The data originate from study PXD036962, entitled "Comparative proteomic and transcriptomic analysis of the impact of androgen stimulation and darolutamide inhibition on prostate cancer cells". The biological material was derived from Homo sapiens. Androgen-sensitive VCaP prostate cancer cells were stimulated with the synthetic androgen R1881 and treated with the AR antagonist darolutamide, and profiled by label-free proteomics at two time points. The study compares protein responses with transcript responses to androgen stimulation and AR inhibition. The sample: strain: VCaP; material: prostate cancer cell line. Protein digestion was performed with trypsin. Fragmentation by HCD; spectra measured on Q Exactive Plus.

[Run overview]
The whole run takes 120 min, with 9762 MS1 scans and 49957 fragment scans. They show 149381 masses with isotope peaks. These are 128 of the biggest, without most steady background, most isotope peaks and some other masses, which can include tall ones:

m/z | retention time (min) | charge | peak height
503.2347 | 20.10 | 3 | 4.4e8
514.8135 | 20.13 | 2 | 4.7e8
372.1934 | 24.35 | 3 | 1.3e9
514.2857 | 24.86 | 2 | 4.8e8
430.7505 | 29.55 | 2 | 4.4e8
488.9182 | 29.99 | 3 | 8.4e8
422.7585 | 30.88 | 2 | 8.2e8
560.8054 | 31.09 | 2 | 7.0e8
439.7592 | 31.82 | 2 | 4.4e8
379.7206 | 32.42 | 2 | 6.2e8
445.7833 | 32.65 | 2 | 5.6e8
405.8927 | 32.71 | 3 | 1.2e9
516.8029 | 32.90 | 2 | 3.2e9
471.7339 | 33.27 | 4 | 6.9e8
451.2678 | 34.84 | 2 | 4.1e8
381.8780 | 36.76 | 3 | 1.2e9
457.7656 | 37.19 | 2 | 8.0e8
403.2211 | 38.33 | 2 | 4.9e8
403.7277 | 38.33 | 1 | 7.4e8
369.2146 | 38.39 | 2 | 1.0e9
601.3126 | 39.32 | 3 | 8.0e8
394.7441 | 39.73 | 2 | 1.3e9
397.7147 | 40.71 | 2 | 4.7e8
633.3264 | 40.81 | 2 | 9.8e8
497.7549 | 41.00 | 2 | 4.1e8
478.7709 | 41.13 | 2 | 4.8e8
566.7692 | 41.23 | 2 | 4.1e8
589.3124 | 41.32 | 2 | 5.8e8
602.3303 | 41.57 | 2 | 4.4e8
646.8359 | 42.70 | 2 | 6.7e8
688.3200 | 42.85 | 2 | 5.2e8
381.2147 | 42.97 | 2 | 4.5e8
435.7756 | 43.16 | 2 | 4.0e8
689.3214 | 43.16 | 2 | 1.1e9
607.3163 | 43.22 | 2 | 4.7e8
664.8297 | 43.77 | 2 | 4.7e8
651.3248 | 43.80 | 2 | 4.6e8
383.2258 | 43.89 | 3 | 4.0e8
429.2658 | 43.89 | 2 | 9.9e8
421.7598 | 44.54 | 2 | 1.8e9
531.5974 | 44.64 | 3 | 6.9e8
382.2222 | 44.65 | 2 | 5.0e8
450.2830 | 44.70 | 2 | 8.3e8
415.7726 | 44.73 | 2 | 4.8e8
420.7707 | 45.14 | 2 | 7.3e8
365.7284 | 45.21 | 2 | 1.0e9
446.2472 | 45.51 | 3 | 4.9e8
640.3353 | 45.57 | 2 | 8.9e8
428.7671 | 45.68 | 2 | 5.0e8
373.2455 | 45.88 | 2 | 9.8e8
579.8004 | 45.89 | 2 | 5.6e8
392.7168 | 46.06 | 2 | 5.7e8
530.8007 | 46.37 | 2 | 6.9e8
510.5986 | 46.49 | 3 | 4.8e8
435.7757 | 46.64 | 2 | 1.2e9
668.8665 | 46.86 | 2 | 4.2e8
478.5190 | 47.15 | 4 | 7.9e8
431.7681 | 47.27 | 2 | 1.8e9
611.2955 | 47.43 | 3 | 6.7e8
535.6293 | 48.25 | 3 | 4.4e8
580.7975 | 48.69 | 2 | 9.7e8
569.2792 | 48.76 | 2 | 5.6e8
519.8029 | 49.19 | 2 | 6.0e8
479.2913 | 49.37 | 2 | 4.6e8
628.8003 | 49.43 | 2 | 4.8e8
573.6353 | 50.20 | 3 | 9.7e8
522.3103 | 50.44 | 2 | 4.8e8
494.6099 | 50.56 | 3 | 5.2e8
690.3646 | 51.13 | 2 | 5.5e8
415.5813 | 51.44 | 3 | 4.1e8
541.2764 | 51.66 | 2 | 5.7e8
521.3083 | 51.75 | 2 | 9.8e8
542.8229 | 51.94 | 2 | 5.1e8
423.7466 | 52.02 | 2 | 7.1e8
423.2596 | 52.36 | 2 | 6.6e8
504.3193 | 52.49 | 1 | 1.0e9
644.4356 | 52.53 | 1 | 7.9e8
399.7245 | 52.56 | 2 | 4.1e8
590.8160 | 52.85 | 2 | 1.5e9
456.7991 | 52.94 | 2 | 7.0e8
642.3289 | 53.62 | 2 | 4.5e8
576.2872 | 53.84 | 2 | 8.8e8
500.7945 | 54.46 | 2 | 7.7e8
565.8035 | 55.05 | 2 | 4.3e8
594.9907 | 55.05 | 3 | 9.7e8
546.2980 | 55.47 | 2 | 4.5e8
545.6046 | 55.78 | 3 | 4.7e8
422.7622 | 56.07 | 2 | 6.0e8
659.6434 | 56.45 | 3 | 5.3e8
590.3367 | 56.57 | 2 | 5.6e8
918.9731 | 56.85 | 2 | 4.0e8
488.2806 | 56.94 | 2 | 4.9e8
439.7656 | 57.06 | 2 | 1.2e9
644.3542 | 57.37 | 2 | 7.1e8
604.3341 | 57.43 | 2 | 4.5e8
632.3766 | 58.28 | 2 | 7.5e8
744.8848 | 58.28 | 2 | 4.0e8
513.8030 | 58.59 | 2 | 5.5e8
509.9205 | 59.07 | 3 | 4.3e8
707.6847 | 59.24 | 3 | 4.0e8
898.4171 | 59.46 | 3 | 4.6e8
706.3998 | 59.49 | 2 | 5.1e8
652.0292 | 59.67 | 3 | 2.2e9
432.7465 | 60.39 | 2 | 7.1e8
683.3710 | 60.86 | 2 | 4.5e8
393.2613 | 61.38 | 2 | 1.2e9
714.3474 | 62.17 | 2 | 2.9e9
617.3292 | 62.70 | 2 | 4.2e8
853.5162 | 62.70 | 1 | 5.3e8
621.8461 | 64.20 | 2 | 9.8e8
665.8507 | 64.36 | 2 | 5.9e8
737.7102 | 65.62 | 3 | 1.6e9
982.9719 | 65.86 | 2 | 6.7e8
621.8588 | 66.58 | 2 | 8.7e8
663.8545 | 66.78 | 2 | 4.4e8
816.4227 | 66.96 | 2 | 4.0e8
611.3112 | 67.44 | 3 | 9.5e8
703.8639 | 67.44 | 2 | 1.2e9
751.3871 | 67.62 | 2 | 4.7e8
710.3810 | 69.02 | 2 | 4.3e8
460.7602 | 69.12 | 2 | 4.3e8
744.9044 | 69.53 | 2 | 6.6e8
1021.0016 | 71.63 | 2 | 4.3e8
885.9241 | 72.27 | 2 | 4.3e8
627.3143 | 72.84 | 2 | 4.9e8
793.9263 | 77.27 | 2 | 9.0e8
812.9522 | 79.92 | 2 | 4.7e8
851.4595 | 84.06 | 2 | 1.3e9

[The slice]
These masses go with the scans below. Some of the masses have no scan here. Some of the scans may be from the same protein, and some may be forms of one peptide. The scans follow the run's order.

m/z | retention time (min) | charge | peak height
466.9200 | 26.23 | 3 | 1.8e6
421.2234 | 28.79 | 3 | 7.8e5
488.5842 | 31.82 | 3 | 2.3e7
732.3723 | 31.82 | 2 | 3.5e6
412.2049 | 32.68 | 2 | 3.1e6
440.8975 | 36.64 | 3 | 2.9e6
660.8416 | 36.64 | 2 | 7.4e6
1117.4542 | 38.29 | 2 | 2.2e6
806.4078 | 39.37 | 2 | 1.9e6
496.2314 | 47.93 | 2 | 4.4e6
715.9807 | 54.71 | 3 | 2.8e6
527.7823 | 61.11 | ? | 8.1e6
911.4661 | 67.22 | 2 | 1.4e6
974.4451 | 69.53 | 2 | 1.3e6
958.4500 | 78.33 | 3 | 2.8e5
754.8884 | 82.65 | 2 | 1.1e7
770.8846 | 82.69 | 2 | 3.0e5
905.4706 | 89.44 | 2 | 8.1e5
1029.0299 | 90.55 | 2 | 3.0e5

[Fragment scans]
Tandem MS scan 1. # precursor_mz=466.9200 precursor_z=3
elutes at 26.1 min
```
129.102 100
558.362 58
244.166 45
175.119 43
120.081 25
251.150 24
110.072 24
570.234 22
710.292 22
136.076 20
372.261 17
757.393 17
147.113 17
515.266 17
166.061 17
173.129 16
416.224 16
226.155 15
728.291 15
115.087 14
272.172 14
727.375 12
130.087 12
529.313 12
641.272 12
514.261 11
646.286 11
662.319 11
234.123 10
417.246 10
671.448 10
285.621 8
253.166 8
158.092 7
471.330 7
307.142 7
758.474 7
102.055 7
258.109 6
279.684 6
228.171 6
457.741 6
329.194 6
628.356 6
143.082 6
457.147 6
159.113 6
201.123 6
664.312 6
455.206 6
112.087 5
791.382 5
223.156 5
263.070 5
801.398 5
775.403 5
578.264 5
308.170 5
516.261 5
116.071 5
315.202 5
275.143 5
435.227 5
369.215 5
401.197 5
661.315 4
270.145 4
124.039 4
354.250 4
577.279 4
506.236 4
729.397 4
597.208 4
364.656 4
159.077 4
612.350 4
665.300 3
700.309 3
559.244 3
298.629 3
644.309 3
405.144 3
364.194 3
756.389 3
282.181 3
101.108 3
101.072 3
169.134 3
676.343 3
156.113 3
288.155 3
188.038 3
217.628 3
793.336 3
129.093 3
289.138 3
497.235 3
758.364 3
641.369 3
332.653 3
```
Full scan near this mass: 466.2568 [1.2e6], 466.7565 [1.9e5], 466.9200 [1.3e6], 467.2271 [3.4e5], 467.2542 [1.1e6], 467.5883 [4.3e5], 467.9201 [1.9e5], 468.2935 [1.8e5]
Top candidate: IHGM[+15.9949]DASISVKPK 99%
Protein: Intermembrane lipid transfer protein VPS13C (VPS13C, Q709C8)
Ion assignments: 101.108: imm(K); 110.072: imm(H); 129.102: y1-H2O; 130.087: y1-NH3; 147.113: y1; 223.156: a2; 226.155: y2-H2O; 244.166: y2; 251.150: b2; 270.145: internal SIS-H2O; 279.684: y5++; 285.621: b5++; 288.155: internal SIS; 308.170: b3; 315.202: internal SVK; 354.250: y3-H2O; 364.656: b7++; 372.261: y3; 455.206: b4; 457.147: internal HGM[+15.9949]D; 471.330: y4; 506.236: b5-CH4SO; 558.362: y5; 570.234: b5; 641.272: b6; 671.448: y6; 710.292: b7-H2O; 758.474: y7

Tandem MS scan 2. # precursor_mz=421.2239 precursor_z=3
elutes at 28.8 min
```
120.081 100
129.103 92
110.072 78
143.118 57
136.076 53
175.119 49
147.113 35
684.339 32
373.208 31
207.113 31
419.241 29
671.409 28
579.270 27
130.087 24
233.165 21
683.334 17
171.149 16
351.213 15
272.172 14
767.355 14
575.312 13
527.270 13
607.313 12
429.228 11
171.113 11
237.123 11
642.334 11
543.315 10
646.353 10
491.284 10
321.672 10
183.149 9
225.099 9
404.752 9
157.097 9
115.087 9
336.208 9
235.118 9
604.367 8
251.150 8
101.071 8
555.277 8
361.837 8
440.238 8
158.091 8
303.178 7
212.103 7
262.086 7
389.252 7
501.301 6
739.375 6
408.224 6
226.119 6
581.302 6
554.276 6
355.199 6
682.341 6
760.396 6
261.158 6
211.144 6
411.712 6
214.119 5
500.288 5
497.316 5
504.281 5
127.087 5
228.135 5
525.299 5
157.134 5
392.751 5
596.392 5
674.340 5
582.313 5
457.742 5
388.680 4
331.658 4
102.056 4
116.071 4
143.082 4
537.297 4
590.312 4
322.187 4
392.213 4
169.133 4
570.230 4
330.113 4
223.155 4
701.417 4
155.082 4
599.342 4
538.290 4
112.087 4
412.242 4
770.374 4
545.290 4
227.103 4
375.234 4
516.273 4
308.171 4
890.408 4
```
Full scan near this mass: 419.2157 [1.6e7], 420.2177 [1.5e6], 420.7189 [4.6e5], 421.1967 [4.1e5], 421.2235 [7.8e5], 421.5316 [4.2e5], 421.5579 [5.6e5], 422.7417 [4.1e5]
Top candidate: LFSGPNAAN[+0.9840]NKK 90% / LFSGPNAANN[+0.9840]KK 5%
Protein: Spermatid perinuclear RNA-binding protein (STRBP, Q96SI9)
Ion assignments (first sequence): 120.081: imm(F); 129.103: y1-H2O; 130.087: y1-NH3; 147.113: y1; 233.165: a2; 261.158: b2; 389.252: y3; 429.228: y8++; 457.742: y9++; 504.281: y4; 575.312: y5; 646.353: y6; 760.396: y7

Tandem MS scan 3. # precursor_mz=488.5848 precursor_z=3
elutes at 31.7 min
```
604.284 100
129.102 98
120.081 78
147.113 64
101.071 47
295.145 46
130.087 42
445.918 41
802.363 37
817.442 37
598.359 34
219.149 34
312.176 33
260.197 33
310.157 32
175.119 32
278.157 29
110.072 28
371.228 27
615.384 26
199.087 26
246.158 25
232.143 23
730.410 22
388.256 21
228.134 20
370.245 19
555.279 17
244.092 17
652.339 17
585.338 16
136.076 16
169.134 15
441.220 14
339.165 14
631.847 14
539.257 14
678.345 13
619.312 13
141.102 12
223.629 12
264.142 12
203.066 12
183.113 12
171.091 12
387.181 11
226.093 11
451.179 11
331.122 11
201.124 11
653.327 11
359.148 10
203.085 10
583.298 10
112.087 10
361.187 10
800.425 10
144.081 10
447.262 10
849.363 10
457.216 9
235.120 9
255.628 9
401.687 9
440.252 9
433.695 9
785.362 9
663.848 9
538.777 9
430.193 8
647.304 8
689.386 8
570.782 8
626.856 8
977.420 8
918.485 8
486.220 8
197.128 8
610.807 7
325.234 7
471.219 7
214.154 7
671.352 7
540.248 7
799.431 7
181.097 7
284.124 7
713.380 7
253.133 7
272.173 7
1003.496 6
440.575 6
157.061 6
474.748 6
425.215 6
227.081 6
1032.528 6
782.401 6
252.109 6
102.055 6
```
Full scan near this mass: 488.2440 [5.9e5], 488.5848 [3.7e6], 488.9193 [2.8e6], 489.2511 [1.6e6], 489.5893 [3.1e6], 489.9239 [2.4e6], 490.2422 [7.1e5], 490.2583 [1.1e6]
Top candidate: M[+15.9949]M[+15.9949]RPVSDQVQIK 99%
Protein: PAT complex subunit CCDC47 (CCDC47, Q96A33)
Ion assignments: 101.071: imm(Q); 112.087: imm(R-NH3); 129.102: y1-H2O; 130.087: y1-NH3; 147.113: y1; 226.093: b3++; 260.197: y2; 331.122: internal SDQ; 370.245: y3-H2O; 371.228: y3-NH3; 387.181: b3-CH4SO; 388.256: y3; 430.193: internal VSDQ; 451.179: b3; 471.219: internal DQVQ; 583.298: b5-CH4SO; 585.338: y10++; 598.359: y5-NH3; 615.384: y5; 647.304: b5; 713.380: y6-NH3; 730.410: y6; 785.362: b7-CH4SO; 799.431: y7-H2O; 817.442: y7; 849.363: b7; 977.420: b8

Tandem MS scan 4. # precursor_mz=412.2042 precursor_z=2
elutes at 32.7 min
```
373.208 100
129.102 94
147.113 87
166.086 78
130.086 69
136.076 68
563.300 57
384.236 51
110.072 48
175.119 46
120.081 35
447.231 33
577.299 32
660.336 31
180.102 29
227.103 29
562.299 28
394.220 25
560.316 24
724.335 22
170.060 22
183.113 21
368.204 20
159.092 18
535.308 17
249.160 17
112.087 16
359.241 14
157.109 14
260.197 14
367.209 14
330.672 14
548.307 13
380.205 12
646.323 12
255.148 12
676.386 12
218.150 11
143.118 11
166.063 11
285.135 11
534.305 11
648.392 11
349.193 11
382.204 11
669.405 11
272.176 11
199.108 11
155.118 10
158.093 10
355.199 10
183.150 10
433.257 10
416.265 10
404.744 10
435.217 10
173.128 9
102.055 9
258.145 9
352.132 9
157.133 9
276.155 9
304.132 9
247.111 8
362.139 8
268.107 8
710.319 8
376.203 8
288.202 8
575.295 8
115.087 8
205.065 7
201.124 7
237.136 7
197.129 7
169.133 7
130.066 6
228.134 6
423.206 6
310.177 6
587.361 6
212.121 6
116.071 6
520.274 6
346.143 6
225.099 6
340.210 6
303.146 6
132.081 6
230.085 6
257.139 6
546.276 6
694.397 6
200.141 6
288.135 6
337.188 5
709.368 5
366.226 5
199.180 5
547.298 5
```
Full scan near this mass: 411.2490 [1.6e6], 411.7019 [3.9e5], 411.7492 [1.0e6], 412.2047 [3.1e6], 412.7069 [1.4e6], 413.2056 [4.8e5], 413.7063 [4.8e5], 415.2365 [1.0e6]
Top candidate: VM[+15.9949]GFPEK 99%
Protein: Intermembrane lipid transfer protein VPS13C (VPS13C, Q709C8)
Ion assignments: 102.055: imm(E); 120.081: imm(F); 129.102: y1-H2O; 130.086: y1-NH3; 147.113: y1; 183.113: b2-CH4SO; 247.111: b2; 258.145: y2-H2O; 276.155: y2; 304.132: b3; 352.132: internal M[+15.9949]GF; 355.199: y3-H2O; 373.208: y3; 380.205: precursor-CH4SO++; 520.274: y4; 577.299: y5; 660.336: y6-CH4SO; 724.335: y6

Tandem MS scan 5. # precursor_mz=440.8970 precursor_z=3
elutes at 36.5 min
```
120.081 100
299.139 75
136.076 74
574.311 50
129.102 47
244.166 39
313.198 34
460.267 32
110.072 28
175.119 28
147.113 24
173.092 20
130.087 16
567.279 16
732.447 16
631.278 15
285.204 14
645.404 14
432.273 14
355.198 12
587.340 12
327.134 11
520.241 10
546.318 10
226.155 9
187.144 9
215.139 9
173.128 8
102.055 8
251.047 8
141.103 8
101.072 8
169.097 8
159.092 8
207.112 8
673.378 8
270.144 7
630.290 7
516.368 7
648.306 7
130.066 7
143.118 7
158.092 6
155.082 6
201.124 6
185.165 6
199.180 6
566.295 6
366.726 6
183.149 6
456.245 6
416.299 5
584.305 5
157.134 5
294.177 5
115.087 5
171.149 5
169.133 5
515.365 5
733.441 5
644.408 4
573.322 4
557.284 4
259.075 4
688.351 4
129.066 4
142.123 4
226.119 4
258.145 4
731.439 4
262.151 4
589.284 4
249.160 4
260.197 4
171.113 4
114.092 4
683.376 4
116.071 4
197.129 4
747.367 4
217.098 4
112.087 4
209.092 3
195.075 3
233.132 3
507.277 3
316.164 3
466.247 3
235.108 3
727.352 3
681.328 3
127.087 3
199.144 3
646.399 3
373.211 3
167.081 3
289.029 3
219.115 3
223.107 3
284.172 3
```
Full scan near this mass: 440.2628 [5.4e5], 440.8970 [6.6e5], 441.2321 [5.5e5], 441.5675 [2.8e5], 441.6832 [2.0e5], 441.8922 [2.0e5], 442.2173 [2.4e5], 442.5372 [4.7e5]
Top candidate: RGVFNVQM[+15.9949]EPK 99%
Protein: Eukaryotic translation initiation factor 2 subunit 1 (EIF2S1, P05198)
Ion assignments: 101.072: imm(Q); 102.055: imm(E); 112.087: imm(R-NH3); 120.081: imm(F); 129.102: y1-H2O; 130.087: y1-NH3; 147.113: y1; 226.155: y2-H2O; 244.166: y2; 285.204: a3; 313.198: b3; 355.198: y3-H2O; 373.211: y3; 432.273: a4; 456.245: y4-CH4SO; 460.267: b4; 520.241: y4; 546.318: a5; 557.284: b5-NH3; 574.311: b5; 584.305: y5-CH4SO; 630.290: y5-H2O; 631.278: y5-NH3; 648.306: y5; 673.378: b6; 683.376: y6-CH4SO; 747.367: y6

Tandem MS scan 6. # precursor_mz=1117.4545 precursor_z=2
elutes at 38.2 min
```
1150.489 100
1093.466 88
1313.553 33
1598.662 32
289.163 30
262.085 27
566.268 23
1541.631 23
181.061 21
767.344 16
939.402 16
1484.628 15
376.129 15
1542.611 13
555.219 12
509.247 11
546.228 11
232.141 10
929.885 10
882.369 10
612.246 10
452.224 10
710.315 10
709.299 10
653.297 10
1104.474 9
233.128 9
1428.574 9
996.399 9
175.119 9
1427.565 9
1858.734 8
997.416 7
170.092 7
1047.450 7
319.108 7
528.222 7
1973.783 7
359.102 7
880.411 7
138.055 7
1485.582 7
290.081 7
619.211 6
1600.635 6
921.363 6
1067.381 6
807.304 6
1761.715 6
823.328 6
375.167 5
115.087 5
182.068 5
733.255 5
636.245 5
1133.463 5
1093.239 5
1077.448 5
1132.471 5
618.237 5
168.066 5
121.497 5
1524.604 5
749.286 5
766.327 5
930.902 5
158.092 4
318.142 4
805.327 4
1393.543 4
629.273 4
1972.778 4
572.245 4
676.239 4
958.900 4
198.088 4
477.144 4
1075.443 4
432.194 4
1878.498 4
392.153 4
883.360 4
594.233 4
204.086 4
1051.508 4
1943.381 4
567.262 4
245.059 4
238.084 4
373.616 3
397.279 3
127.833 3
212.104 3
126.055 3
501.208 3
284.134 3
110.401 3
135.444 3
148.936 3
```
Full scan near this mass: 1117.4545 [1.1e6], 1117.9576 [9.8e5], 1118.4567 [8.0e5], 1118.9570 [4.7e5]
Top candidate: unassigned

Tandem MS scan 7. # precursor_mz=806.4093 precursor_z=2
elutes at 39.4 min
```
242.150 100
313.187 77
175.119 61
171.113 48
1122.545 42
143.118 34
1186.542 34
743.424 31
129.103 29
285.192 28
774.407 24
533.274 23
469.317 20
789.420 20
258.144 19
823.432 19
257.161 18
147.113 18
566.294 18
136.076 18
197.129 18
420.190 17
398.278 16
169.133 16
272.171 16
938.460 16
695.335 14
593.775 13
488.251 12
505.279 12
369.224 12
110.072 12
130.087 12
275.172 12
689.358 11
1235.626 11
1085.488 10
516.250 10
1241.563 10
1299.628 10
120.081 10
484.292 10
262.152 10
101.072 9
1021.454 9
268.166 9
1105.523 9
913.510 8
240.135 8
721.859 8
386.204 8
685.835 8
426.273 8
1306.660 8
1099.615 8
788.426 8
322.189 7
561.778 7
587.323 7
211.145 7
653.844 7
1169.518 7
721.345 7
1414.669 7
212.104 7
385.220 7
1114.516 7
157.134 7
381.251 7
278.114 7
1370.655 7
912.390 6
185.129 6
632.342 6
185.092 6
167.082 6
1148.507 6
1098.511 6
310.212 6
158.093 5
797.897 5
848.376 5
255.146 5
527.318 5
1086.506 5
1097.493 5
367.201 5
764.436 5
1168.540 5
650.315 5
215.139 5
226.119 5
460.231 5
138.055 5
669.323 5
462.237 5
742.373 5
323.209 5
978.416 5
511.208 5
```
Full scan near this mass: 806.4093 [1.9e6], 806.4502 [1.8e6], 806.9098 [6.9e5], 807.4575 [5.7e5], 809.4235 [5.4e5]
Top candidate: GLAAITM[+15.9949]DKEYQQK 99%
Protein: Intermembrane lipid transfer protein VPS13C (VPS13C, Q709C8)
Ion assignments: 101.072: imm(Q); 129.103: y1-H2O; 130.087: y1-NH3; 136.076: imm(Y); 143.118: a2; 147.113: y1; 157.134: internal LA-CO; 171.113: b2; 185.129: internal LA; 197.129: internal IT-H2O; 215.139: internal IT; 242.150: b3; 257.161: y2-H2O; 258.144: y2-NH3; 275.172: y2; 285.192: a4; 313.187: b4; 385.220: y3-H2O; 386.204: y3-NH3; 398.278: a5; 420.190: internal YQQ; 426.273: b5; 527.318: b6; 561.778: y9-CH4SO++; 566.294: y4; 593.775: y9++; 650.315: y10++; 669.323: b12++; 685.835: y11++; 695.335: y5; 774.407: precursor-CH4SO++; 797.897: precursor-NH3++; 823.432: y6; 938.460: y7; 1085.488: y8; 1122.545: y9-CH4SO; 1168.540: y9-H2O; 1169.518: y9-NH3; 1186.542: y9; 1235.626: y10-CH4SO; 1299.628: y10; 1306.660: y11-CH4SO; 1370.655: y11

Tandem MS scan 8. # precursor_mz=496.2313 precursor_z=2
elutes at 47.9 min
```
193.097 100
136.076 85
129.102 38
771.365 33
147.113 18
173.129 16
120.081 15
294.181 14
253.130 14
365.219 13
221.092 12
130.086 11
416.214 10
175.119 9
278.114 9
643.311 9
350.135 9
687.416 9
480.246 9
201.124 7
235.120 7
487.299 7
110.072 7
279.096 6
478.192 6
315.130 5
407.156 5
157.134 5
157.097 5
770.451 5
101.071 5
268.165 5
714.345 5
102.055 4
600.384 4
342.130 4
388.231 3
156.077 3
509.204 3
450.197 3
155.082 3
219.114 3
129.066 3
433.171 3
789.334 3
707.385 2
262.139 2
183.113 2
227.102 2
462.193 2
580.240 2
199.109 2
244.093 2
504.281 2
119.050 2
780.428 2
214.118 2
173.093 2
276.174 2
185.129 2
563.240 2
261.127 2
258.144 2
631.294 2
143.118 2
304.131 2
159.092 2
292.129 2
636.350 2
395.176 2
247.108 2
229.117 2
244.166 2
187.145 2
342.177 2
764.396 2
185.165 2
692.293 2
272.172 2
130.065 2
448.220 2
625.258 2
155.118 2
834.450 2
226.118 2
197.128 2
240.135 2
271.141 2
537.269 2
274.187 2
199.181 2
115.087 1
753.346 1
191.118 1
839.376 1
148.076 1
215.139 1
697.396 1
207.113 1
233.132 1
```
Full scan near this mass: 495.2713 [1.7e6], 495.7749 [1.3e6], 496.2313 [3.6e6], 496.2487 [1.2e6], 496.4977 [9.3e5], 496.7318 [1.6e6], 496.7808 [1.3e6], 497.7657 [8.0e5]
Top candidate: GYGAYDAFK 99%
Protein: Eukaryotic translation initiation factor 2 subunit 1 (EIF2S1, P05198)
Ion assignments: 101.071: internal GA-CO; 120.081: imm(F); 129.066: internal GA; 129.102: y1-H2O; 130.086: y1-NH3; 136.076: imm(Y); 147.113: y1; 191.118: internal AF-CO; 193.097: a2; 219.114: internal AF; 221.092: b2; 278.114: b3; 279.096: internal YD; 292.129: internal YGA; 294.181: y2; 350.135: internal AYD; 365.219: y3; 407.156: internal GAYD; 480.246: y4; 643.311: y5; 714.345: y6; 771.365: y7

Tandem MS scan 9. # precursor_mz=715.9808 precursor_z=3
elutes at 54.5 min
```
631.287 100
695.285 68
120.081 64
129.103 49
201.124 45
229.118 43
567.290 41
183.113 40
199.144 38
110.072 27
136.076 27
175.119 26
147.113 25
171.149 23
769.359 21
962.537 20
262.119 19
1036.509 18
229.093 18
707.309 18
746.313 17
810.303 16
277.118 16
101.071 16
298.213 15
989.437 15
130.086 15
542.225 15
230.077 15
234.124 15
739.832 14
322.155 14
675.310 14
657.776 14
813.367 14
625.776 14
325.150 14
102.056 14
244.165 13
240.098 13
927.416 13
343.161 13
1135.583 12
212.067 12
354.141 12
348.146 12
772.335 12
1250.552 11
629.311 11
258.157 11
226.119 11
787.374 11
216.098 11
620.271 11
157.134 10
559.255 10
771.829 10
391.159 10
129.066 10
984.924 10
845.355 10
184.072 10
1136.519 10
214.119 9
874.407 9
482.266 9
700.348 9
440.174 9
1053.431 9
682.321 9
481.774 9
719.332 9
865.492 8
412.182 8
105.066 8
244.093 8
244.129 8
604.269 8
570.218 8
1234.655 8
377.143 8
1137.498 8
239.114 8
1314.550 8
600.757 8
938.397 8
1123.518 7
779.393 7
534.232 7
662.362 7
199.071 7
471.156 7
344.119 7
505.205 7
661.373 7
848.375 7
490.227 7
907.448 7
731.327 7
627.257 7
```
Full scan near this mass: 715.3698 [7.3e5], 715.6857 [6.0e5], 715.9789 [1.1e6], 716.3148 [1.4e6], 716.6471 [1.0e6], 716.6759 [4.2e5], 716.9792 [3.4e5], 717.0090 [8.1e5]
Top candidate: LDNNFEVNFDKDPM[+15.9949]EM[+15.9949]R 99%
Protein: Intermembrane lipid transfer protein VPS13C (VPS13C, Q709C8)
Ion assignments: 102.056: imm(E); 120.081: imm(F); 175.119: y1; 201.124: a2; 229.118: b2; 258.157: y2-CH4SO; 322.155: y2; 325.150: b3-H2O; 343.161: b3; 344.119: internal DNN; 348.146: y5++; 377.143: internal NFD; 391.159: internal NFE; 440.174: b4-NH3; 490.227: internal NFEV; 505.205: internal NNFE; 534.232: y4-CH4SO; 600.757: y9++; 604.269: b5; 625.776: y10-CH4SO++; 631.287: y5-CH4SO; 657.776: y10++; 675.310: y11-CH4SO++; 695.285: y5; 707.309: y11++; 739.832: y12-CH4SO++; 746.313: y6-CH4SO; 771.829: y12++; 772.335: y12++ iso1; 810.303: y6; 813.367: y13-CH4SO++; 845.355: y13++; 848.375: b14++; 874.407: y7-CH4SO; 938.397: y7; 989.437: y8-CH4SO; 1053.431: y8; 1250.552: y10-CH4SO; 1314.550: y10

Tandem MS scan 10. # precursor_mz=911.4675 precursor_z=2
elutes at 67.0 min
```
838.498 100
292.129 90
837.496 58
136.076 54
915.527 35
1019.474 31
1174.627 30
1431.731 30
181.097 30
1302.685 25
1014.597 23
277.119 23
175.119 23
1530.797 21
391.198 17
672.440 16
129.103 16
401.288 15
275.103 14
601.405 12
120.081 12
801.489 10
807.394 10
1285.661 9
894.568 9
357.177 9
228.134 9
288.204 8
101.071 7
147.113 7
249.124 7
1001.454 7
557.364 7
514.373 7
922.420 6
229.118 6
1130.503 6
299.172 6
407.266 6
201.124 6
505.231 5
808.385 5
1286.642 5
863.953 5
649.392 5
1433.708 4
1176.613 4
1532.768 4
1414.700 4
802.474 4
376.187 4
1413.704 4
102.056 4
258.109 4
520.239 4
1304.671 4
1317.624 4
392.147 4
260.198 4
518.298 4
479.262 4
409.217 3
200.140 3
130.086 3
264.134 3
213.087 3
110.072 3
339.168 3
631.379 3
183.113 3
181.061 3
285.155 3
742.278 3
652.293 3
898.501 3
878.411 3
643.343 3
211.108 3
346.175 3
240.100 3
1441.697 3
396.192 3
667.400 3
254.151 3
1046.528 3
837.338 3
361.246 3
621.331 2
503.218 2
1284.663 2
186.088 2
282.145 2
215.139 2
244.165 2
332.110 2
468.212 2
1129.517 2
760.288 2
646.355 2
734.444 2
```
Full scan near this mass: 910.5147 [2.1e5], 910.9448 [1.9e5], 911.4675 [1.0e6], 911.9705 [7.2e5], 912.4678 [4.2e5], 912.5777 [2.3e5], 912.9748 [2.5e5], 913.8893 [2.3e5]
Top candidate: YQVEQC[+57.0215]VNEASIIIR 99%
Protein: Spermatid perinuclear RNA-binding protein (STRBP, Q96SI9)
Ion assignments: 101.071: imm(Q); 102.056: imm(E); 136.076: imm(Y); 175.119: y1; 183.113: internal SI-H2O; 200.140: internal QV-CO; 201.124: internal SI; 211.108: internal VE-H2O; 228.134: internal QV; 229.118: internal VE; 240.100: internal EQ-H2O; 258.109: internal EQ; 264.134: a2; 275.103: b2-NH3; 288.204: y2; 292.129: b2; 339.168: internal QVE-H2O; 357.177: internal QVE; 391.198: b3; 401.288: y3; 503.218: b4-NH3; 514.373: y4; 520.239: b4; 601.405: y5; 672.440: y6; 801.489: y7; 898.501: y8-NH3; 915.527: y8; 1014.597: y9; 1174.627: y10; 1285.661: y11-NH3; 1302.685: y11; 1414.700: y12-NH3; 1431.731: y12; 1530.797: y13

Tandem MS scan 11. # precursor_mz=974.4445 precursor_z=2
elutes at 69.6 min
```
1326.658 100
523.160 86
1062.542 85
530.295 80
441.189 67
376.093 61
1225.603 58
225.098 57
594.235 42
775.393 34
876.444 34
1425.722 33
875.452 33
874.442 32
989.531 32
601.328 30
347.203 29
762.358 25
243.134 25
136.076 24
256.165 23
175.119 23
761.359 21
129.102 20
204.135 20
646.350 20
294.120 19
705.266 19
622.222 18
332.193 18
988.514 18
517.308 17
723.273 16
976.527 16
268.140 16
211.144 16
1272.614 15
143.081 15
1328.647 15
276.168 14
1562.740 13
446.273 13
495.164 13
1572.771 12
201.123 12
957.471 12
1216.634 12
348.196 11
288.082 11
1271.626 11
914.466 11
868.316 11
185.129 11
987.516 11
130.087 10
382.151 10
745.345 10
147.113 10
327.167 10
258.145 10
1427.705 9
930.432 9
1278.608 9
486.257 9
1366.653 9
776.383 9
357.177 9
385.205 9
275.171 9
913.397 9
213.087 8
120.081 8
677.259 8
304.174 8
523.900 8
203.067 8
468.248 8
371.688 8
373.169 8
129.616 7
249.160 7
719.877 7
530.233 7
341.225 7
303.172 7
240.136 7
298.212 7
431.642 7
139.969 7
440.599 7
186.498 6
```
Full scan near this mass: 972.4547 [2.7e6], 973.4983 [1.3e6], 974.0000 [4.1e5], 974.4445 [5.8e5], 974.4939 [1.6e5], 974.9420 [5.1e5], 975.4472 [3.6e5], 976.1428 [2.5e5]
Top candidate: SHC[+47.9847]FVTYSTVEEAVATR 90%
Protein: Apoptotic chromatin condensation inducer in the nucleus (ACIN1, Q9UKV3)
Ion assignments: 120.081: imm(F); 136.076: imm(Y); 175.119: y1; 201.123: internal VT; 225.098: b2; 276.168: y2; 347.203: y3; 376.093: b3; 446.273: y4; 495.164: a4; 517.308: y5; 523.160: b4; 594.235: a5; 622.222: b5; 646.350: y6; 705.266: b6-H2O; 723.273: b6; 775.393: y7; 868.316: b7-H2O; 1062.542: y10; 1225.603: y11; 1326.658: y12; 1425.722: y13; 1572.771: y14

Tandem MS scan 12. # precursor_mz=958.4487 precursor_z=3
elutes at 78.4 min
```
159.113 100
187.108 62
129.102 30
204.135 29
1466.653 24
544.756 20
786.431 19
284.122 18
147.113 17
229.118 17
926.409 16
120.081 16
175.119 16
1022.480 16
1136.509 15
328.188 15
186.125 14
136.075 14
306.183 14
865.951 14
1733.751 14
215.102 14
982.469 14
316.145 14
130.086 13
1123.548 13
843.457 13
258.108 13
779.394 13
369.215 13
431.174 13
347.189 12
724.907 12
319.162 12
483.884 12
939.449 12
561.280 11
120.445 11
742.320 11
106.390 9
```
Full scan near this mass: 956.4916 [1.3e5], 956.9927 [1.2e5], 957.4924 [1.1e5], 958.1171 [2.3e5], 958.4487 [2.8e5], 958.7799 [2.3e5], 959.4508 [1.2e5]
Top candidate: SVVDSLDIESM[+15.9949]TIEDEYSGPKLEDGK selected as M+1 90%
Protein: Serine/threonine-protein phosphatase 5 (PPP5C, P53041)
Ion assignments: 129.102: y1-H2O; 130.086: y1-NH3; 136.075: imm(Y); 147.113: y1; 159.113: a2; 186.125: y2-H2O; 187.108: b2; 204.135: y2; 215.102: internal VD; 229.118: internal LD; 319.162: y3; 431.174: y4-NH3; 561.280: y5; 786.431: y7; 843.457: y8; 1136.509: y20++; 1466.653: y13

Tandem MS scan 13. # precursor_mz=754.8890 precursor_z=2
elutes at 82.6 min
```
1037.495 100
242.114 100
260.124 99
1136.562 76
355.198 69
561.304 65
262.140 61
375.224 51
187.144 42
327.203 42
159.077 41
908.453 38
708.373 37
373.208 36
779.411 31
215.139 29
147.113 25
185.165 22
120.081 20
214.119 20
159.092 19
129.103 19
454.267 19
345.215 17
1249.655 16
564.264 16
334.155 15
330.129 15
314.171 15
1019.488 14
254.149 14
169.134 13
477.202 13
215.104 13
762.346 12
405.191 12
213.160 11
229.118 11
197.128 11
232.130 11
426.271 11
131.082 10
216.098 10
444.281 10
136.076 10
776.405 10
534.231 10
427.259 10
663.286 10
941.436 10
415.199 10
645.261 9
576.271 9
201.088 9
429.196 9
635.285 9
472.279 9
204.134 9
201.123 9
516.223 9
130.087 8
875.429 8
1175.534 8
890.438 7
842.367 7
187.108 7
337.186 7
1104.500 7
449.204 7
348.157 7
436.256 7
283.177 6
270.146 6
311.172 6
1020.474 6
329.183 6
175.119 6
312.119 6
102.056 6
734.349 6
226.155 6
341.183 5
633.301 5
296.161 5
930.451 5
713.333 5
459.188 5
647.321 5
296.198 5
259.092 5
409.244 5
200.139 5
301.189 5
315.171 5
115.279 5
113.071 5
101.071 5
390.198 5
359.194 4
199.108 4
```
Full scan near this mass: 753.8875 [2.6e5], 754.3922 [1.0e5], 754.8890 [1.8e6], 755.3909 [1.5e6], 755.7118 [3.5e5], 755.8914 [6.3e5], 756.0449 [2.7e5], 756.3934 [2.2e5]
Top candidate: TGTLVEEAFWIDK 99%
Protein: Apoptotic chromatin condensation inducer in the nucleus (ACIN1, Q9UKV3)
Ion assignments: 102.056: imm(E); 120.081: imm(F); 129.103: y1-H2O; 130.087: y1-NH3; 131.082: a2; 147.113: y1; 159.077: b2; 159.092: imm(W); 185.165: internal LV-CO; 187.144: internal TL-CO; 197.128: internal TL-H2O; 201.123: internal VE-CO; 213.160: internal LV; 215.139: internal TL; 229.118: internal VE; 232.130: a3; 242.114: b3-H2O; 259.092: internal EE; 260.124: b3; 262.140: y2; 312.119: internal EEA-H2O; 330.129: internal EEA; 334.155: internal FW; 345.215: a4; 355.198: b4-H2O; 373.208: b4; 375.224: y3; 405.191: internal AFW; 415.199: internal WID; 429.196: internal VEEA; 444.281: a5; 454.267: b5-H2O; 472.279: b5; 561.304: y4; 708.373: y5; 779.411: y6; 890.438: y7-H2O; 908.453: y7; 930.451: b9-H2O; 1019.488: y8-H2O; 1020.474: y8-NH3; 1037.495: y8; 1136.562: y9; 1249.655: y10
Probable co-eluting peptide: AEFEVHEVYAVDVLVSSGEGK (3+), giving 201.088: b2; 204.134: y2; 348.157: b3; 390.198: y4; 477.202: b4; 564.264: y6; 576.271: b5; 842.367: b7; 941.436: b8; 1104.500: b9; 1175.534: b10

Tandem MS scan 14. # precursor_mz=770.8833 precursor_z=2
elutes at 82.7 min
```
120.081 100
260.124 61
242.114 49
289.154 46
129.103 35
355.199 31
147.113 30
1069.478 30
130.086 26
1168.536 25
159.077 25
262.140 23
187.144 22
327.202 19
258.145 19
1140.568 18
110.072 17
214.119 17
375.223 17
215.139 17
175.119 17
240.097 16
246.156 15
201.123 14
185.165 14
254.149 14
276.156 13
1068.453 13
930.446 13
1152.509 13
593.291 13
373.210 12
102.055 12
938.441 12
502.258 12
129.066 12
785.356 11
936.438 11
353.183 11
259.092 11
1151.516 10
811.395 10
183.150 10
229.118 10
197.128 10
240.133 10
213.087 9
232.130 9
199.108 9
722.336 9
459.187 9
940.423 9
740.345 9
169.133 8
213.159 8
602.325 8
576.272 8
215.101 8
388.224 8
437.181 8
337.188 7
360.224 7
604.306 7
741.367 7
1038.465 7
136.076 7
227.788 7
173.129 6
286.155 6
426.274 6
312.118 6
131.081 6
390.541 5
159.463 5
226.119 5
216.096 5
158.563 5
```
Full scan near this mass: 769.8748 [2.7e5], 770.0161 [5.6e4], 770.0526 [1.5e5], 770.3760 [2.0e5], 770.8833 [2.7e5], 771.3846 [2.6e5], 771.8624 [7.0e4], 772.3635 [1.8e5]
Compared with scan 13, the neutral mass is about 31.99 Da heavier. Shared peaks include scan 13's b2, b3, b4, y1, y2 and y3. Moved by the same mass: that scan's y4 to 593.291, y6 to 811.395, y7 to 940.423, y8 to 1069.478, y9 to 1168.536.
Top candidate: TGTLVEEAFW[+31.9898]IDK 90%
Protein: Apoptotic chromatin condensation inducer in the nucleus (ACIN1, Q9UKV3)
Ion assignments: 102.055: imm(E); 120.081: imm(F); 129.103: y1-H2O; 130.086: y1-NH3; 131.081: a2; 147.113: y1; 159.077: b2; 185.165: internal LV-CO; 187.144: internal TL-CO; 197.128: internal TL-H2O; 201.123: internal VE-CO; 213.159: internal LV; 215.139: internal TL; 229.118: internal VE; 232.130: a3; 242.114: b3-H2O; 259.092: internal EE; 260.124: b3; 262.140: y2; 355.199: b4-H2O; 373.210: b4; 375.223: y3; 437.181: internal AFW[+31.9898]; 576.272: y4-NH3; 593.291: y4; 811.395: y6; 930.446: b9-H2O; 940.423: y7; 1069.478: y8; 1151.516: y9-NH3; 1152.509: y9-NH3 iso1; 1168.536: y9

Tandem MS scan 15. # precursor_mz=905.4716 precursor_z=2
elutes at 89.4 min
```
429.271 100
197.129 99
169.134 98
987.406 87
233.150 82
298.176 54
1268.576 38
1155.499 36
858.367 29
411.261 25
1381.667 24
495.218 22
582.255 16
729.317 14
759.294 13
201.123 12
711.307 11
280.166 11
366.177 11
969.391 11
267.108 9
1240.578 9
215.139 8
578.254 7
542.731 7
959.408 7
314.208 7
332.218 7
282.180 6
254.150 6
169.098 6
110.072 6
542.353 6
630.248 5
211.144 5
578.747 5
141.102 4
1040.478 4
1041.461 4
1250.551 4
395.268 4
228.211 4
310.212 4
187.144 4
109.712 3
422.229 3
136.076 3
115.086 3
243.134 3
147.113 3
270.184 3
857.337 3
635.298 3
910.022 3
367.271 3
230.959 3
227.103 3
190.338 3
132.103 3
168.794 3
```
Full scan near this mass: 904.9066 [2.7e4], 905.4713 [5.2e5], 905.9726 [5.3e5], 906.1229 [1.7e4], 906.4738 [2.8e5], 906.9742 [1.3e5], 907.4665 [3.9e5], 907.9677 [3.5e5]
Top candidate: VEHESFEEPALIPVTL 99%
Protein: Nectin-2 (NECTIN2, Q92692)
Ion assignments: 110.072: imm(H); 132.103: y1; 141.102: internal PA-CO; 169.098: internal PA; 169.134: internal PV-CO; 197.129: internal PV; 201.123: a2; 211.144: internal IP; 215.139: y2-H2O; 227.103: internal EP; 233.150: y2; 267.108: internal EH; 280.166: internal PVT-H2O; 282.180: internal PAL; 298.176: internal PVT; 310.212: internal IPV; 314.208: y3-H2O; 332.218: y3; 366.177: b3; 395.268: internal PALI; 411.261: y4-H2O; 429.271: y4; 495.218: b4; 542.353: y5; 542.731: b9++; 578.254: b10++; 582.255: b5; 711.307: b6-H2O; 729.317: b6; 858.367: b7; 959.408: a8; 969.391: b8-H2O; 987.406: b8; 1155.499: b10; 1240.578: a11; 1250.551: b11-H2O; 1268.576: b11; 1381.667: b12

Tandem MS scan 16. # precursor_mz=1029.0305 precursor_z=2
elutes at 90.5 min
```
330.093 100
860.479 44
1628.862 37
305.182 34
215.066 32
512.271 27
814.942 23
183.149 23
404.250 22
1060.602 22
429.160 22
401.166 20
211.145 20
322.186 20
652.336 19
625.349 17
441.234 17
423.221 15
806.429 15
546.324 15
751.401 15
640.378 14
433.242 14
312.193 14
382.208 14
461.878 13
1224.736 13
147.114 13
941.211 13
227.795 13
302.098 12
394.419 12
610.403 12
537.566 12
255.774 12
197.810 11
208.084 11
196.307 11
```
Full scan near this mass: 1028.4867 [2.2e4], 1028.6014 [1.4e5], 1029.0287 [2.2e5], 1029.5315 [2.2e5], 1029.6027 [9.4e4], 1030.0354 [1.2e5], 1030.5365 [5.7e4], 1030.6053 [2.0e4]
Top candidate: [+27.9949]-GEDVPLTEQTVSQVLQSAK 85%
Protein: Coatomer subunit zeta-1 (COPZ1, P61923)
Ion assignments: 147.114: y1; 183.149: internal PL-CO; 211.145: internal PL; 215.066: b2; 302.098: a3; 305.182: y3; 312.193: internal PLT; 330.093: b3; 401.166: a4; 429.160: b4; 433.242: y4; 441.234: internal PLTE; 546.324: y5; 806.429: y15-NH3++; 814.942: y15++; 860.479: y8; 1060.602: y10; 1628.862: y15

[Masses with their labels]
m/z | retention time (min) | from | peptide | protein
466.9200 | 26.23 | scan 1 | IHGM[+15.9949]DASISVKPK | VPS13C
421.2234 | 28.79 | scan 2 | LFSGPNAAN[+0.9840]NKK (site uncertain) | STRBP
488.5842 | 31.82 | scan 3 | M[+15.9949]M[+15.9949]RPVSDQVQIK | CCDC47
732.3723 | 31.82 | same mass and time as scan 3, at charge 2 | M[+15.9949]M[+15.9949]RPVSDQVQIK | CCDC47
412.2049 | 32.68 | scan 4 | VM[+15.9949]GFPEK | VPS13C
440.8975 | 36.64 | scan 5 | RGVFNVQM[+15.9949]EPK | EIF2S1
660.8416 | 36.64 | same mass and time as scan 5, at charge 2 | RGVFNVQM[+15.9949]EPK | EIF2S1
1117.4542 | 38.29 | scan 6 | unknown | -
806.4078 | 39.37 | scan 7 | GLAAITM[+15.9949]DKEYQQK | VPS13C
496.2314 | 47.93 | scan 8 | GYGAYDAFK | EIF2S1
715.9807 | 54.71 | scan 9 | LDNNFEVNFDKDPM[+15.9949]EM[+15.9949]R | VPS13C
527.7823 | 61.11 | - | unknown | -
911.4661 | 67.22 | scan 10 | YQVEQC[+57.0215]VNEASIIIR | STRBP
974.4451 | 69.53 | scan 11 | SHC[+47.9847]FVTYSTVEEAVATR | ACIN1
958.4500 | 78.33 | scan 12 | SVVDSLDIESM[+15.9949]TIEDEYSGPKLEDGK selected as M+1 | PPP5C
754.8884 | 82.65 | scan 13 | TGTLVEEAFWIDK | ACIN1
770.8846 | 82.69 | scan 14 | TGTLVEEAFW[+31.9898]IDK | ACIN1
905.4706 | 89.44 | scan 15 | VEHESFEEPALIPVTL | NECTIN2
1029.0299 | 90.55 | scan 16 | [+27.9949]-GEDVPLTEQTVSQVLQSAK | COPZ1

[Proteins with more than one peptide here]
- Scans 1, 4, 7 and 9: 4 peptides of Intermembrane lipid transfer protein VPS13C (VPS13C, Q709C8). These scans cover residues 1624-1636, 2444-2450, 3156-3172 and 3488-3501 of its 3753 residues.
- Scans 2 and 10: 2 peptides of Spermatid perinuclear RNA-binding protein (STRBP, Q96SI9). These scans cover residues 137-151 and 574-585 of its 672 residues.
- Scans 5 and 8: 2 peptides of Eukaryotic translation initiation factor 2 subunit 1 (EIF2S1, P05198). These scans cover residues 146-154 and 266-276 of its 315 residues.
- Scans 11, 13 and 14: 2 peptides of Apoptotic chromatin condensation inducer in the nucleus (ACIN1, Q9UKV3). These scans cover residues 1035-1047 and 1050-1066 of its 1341 residues.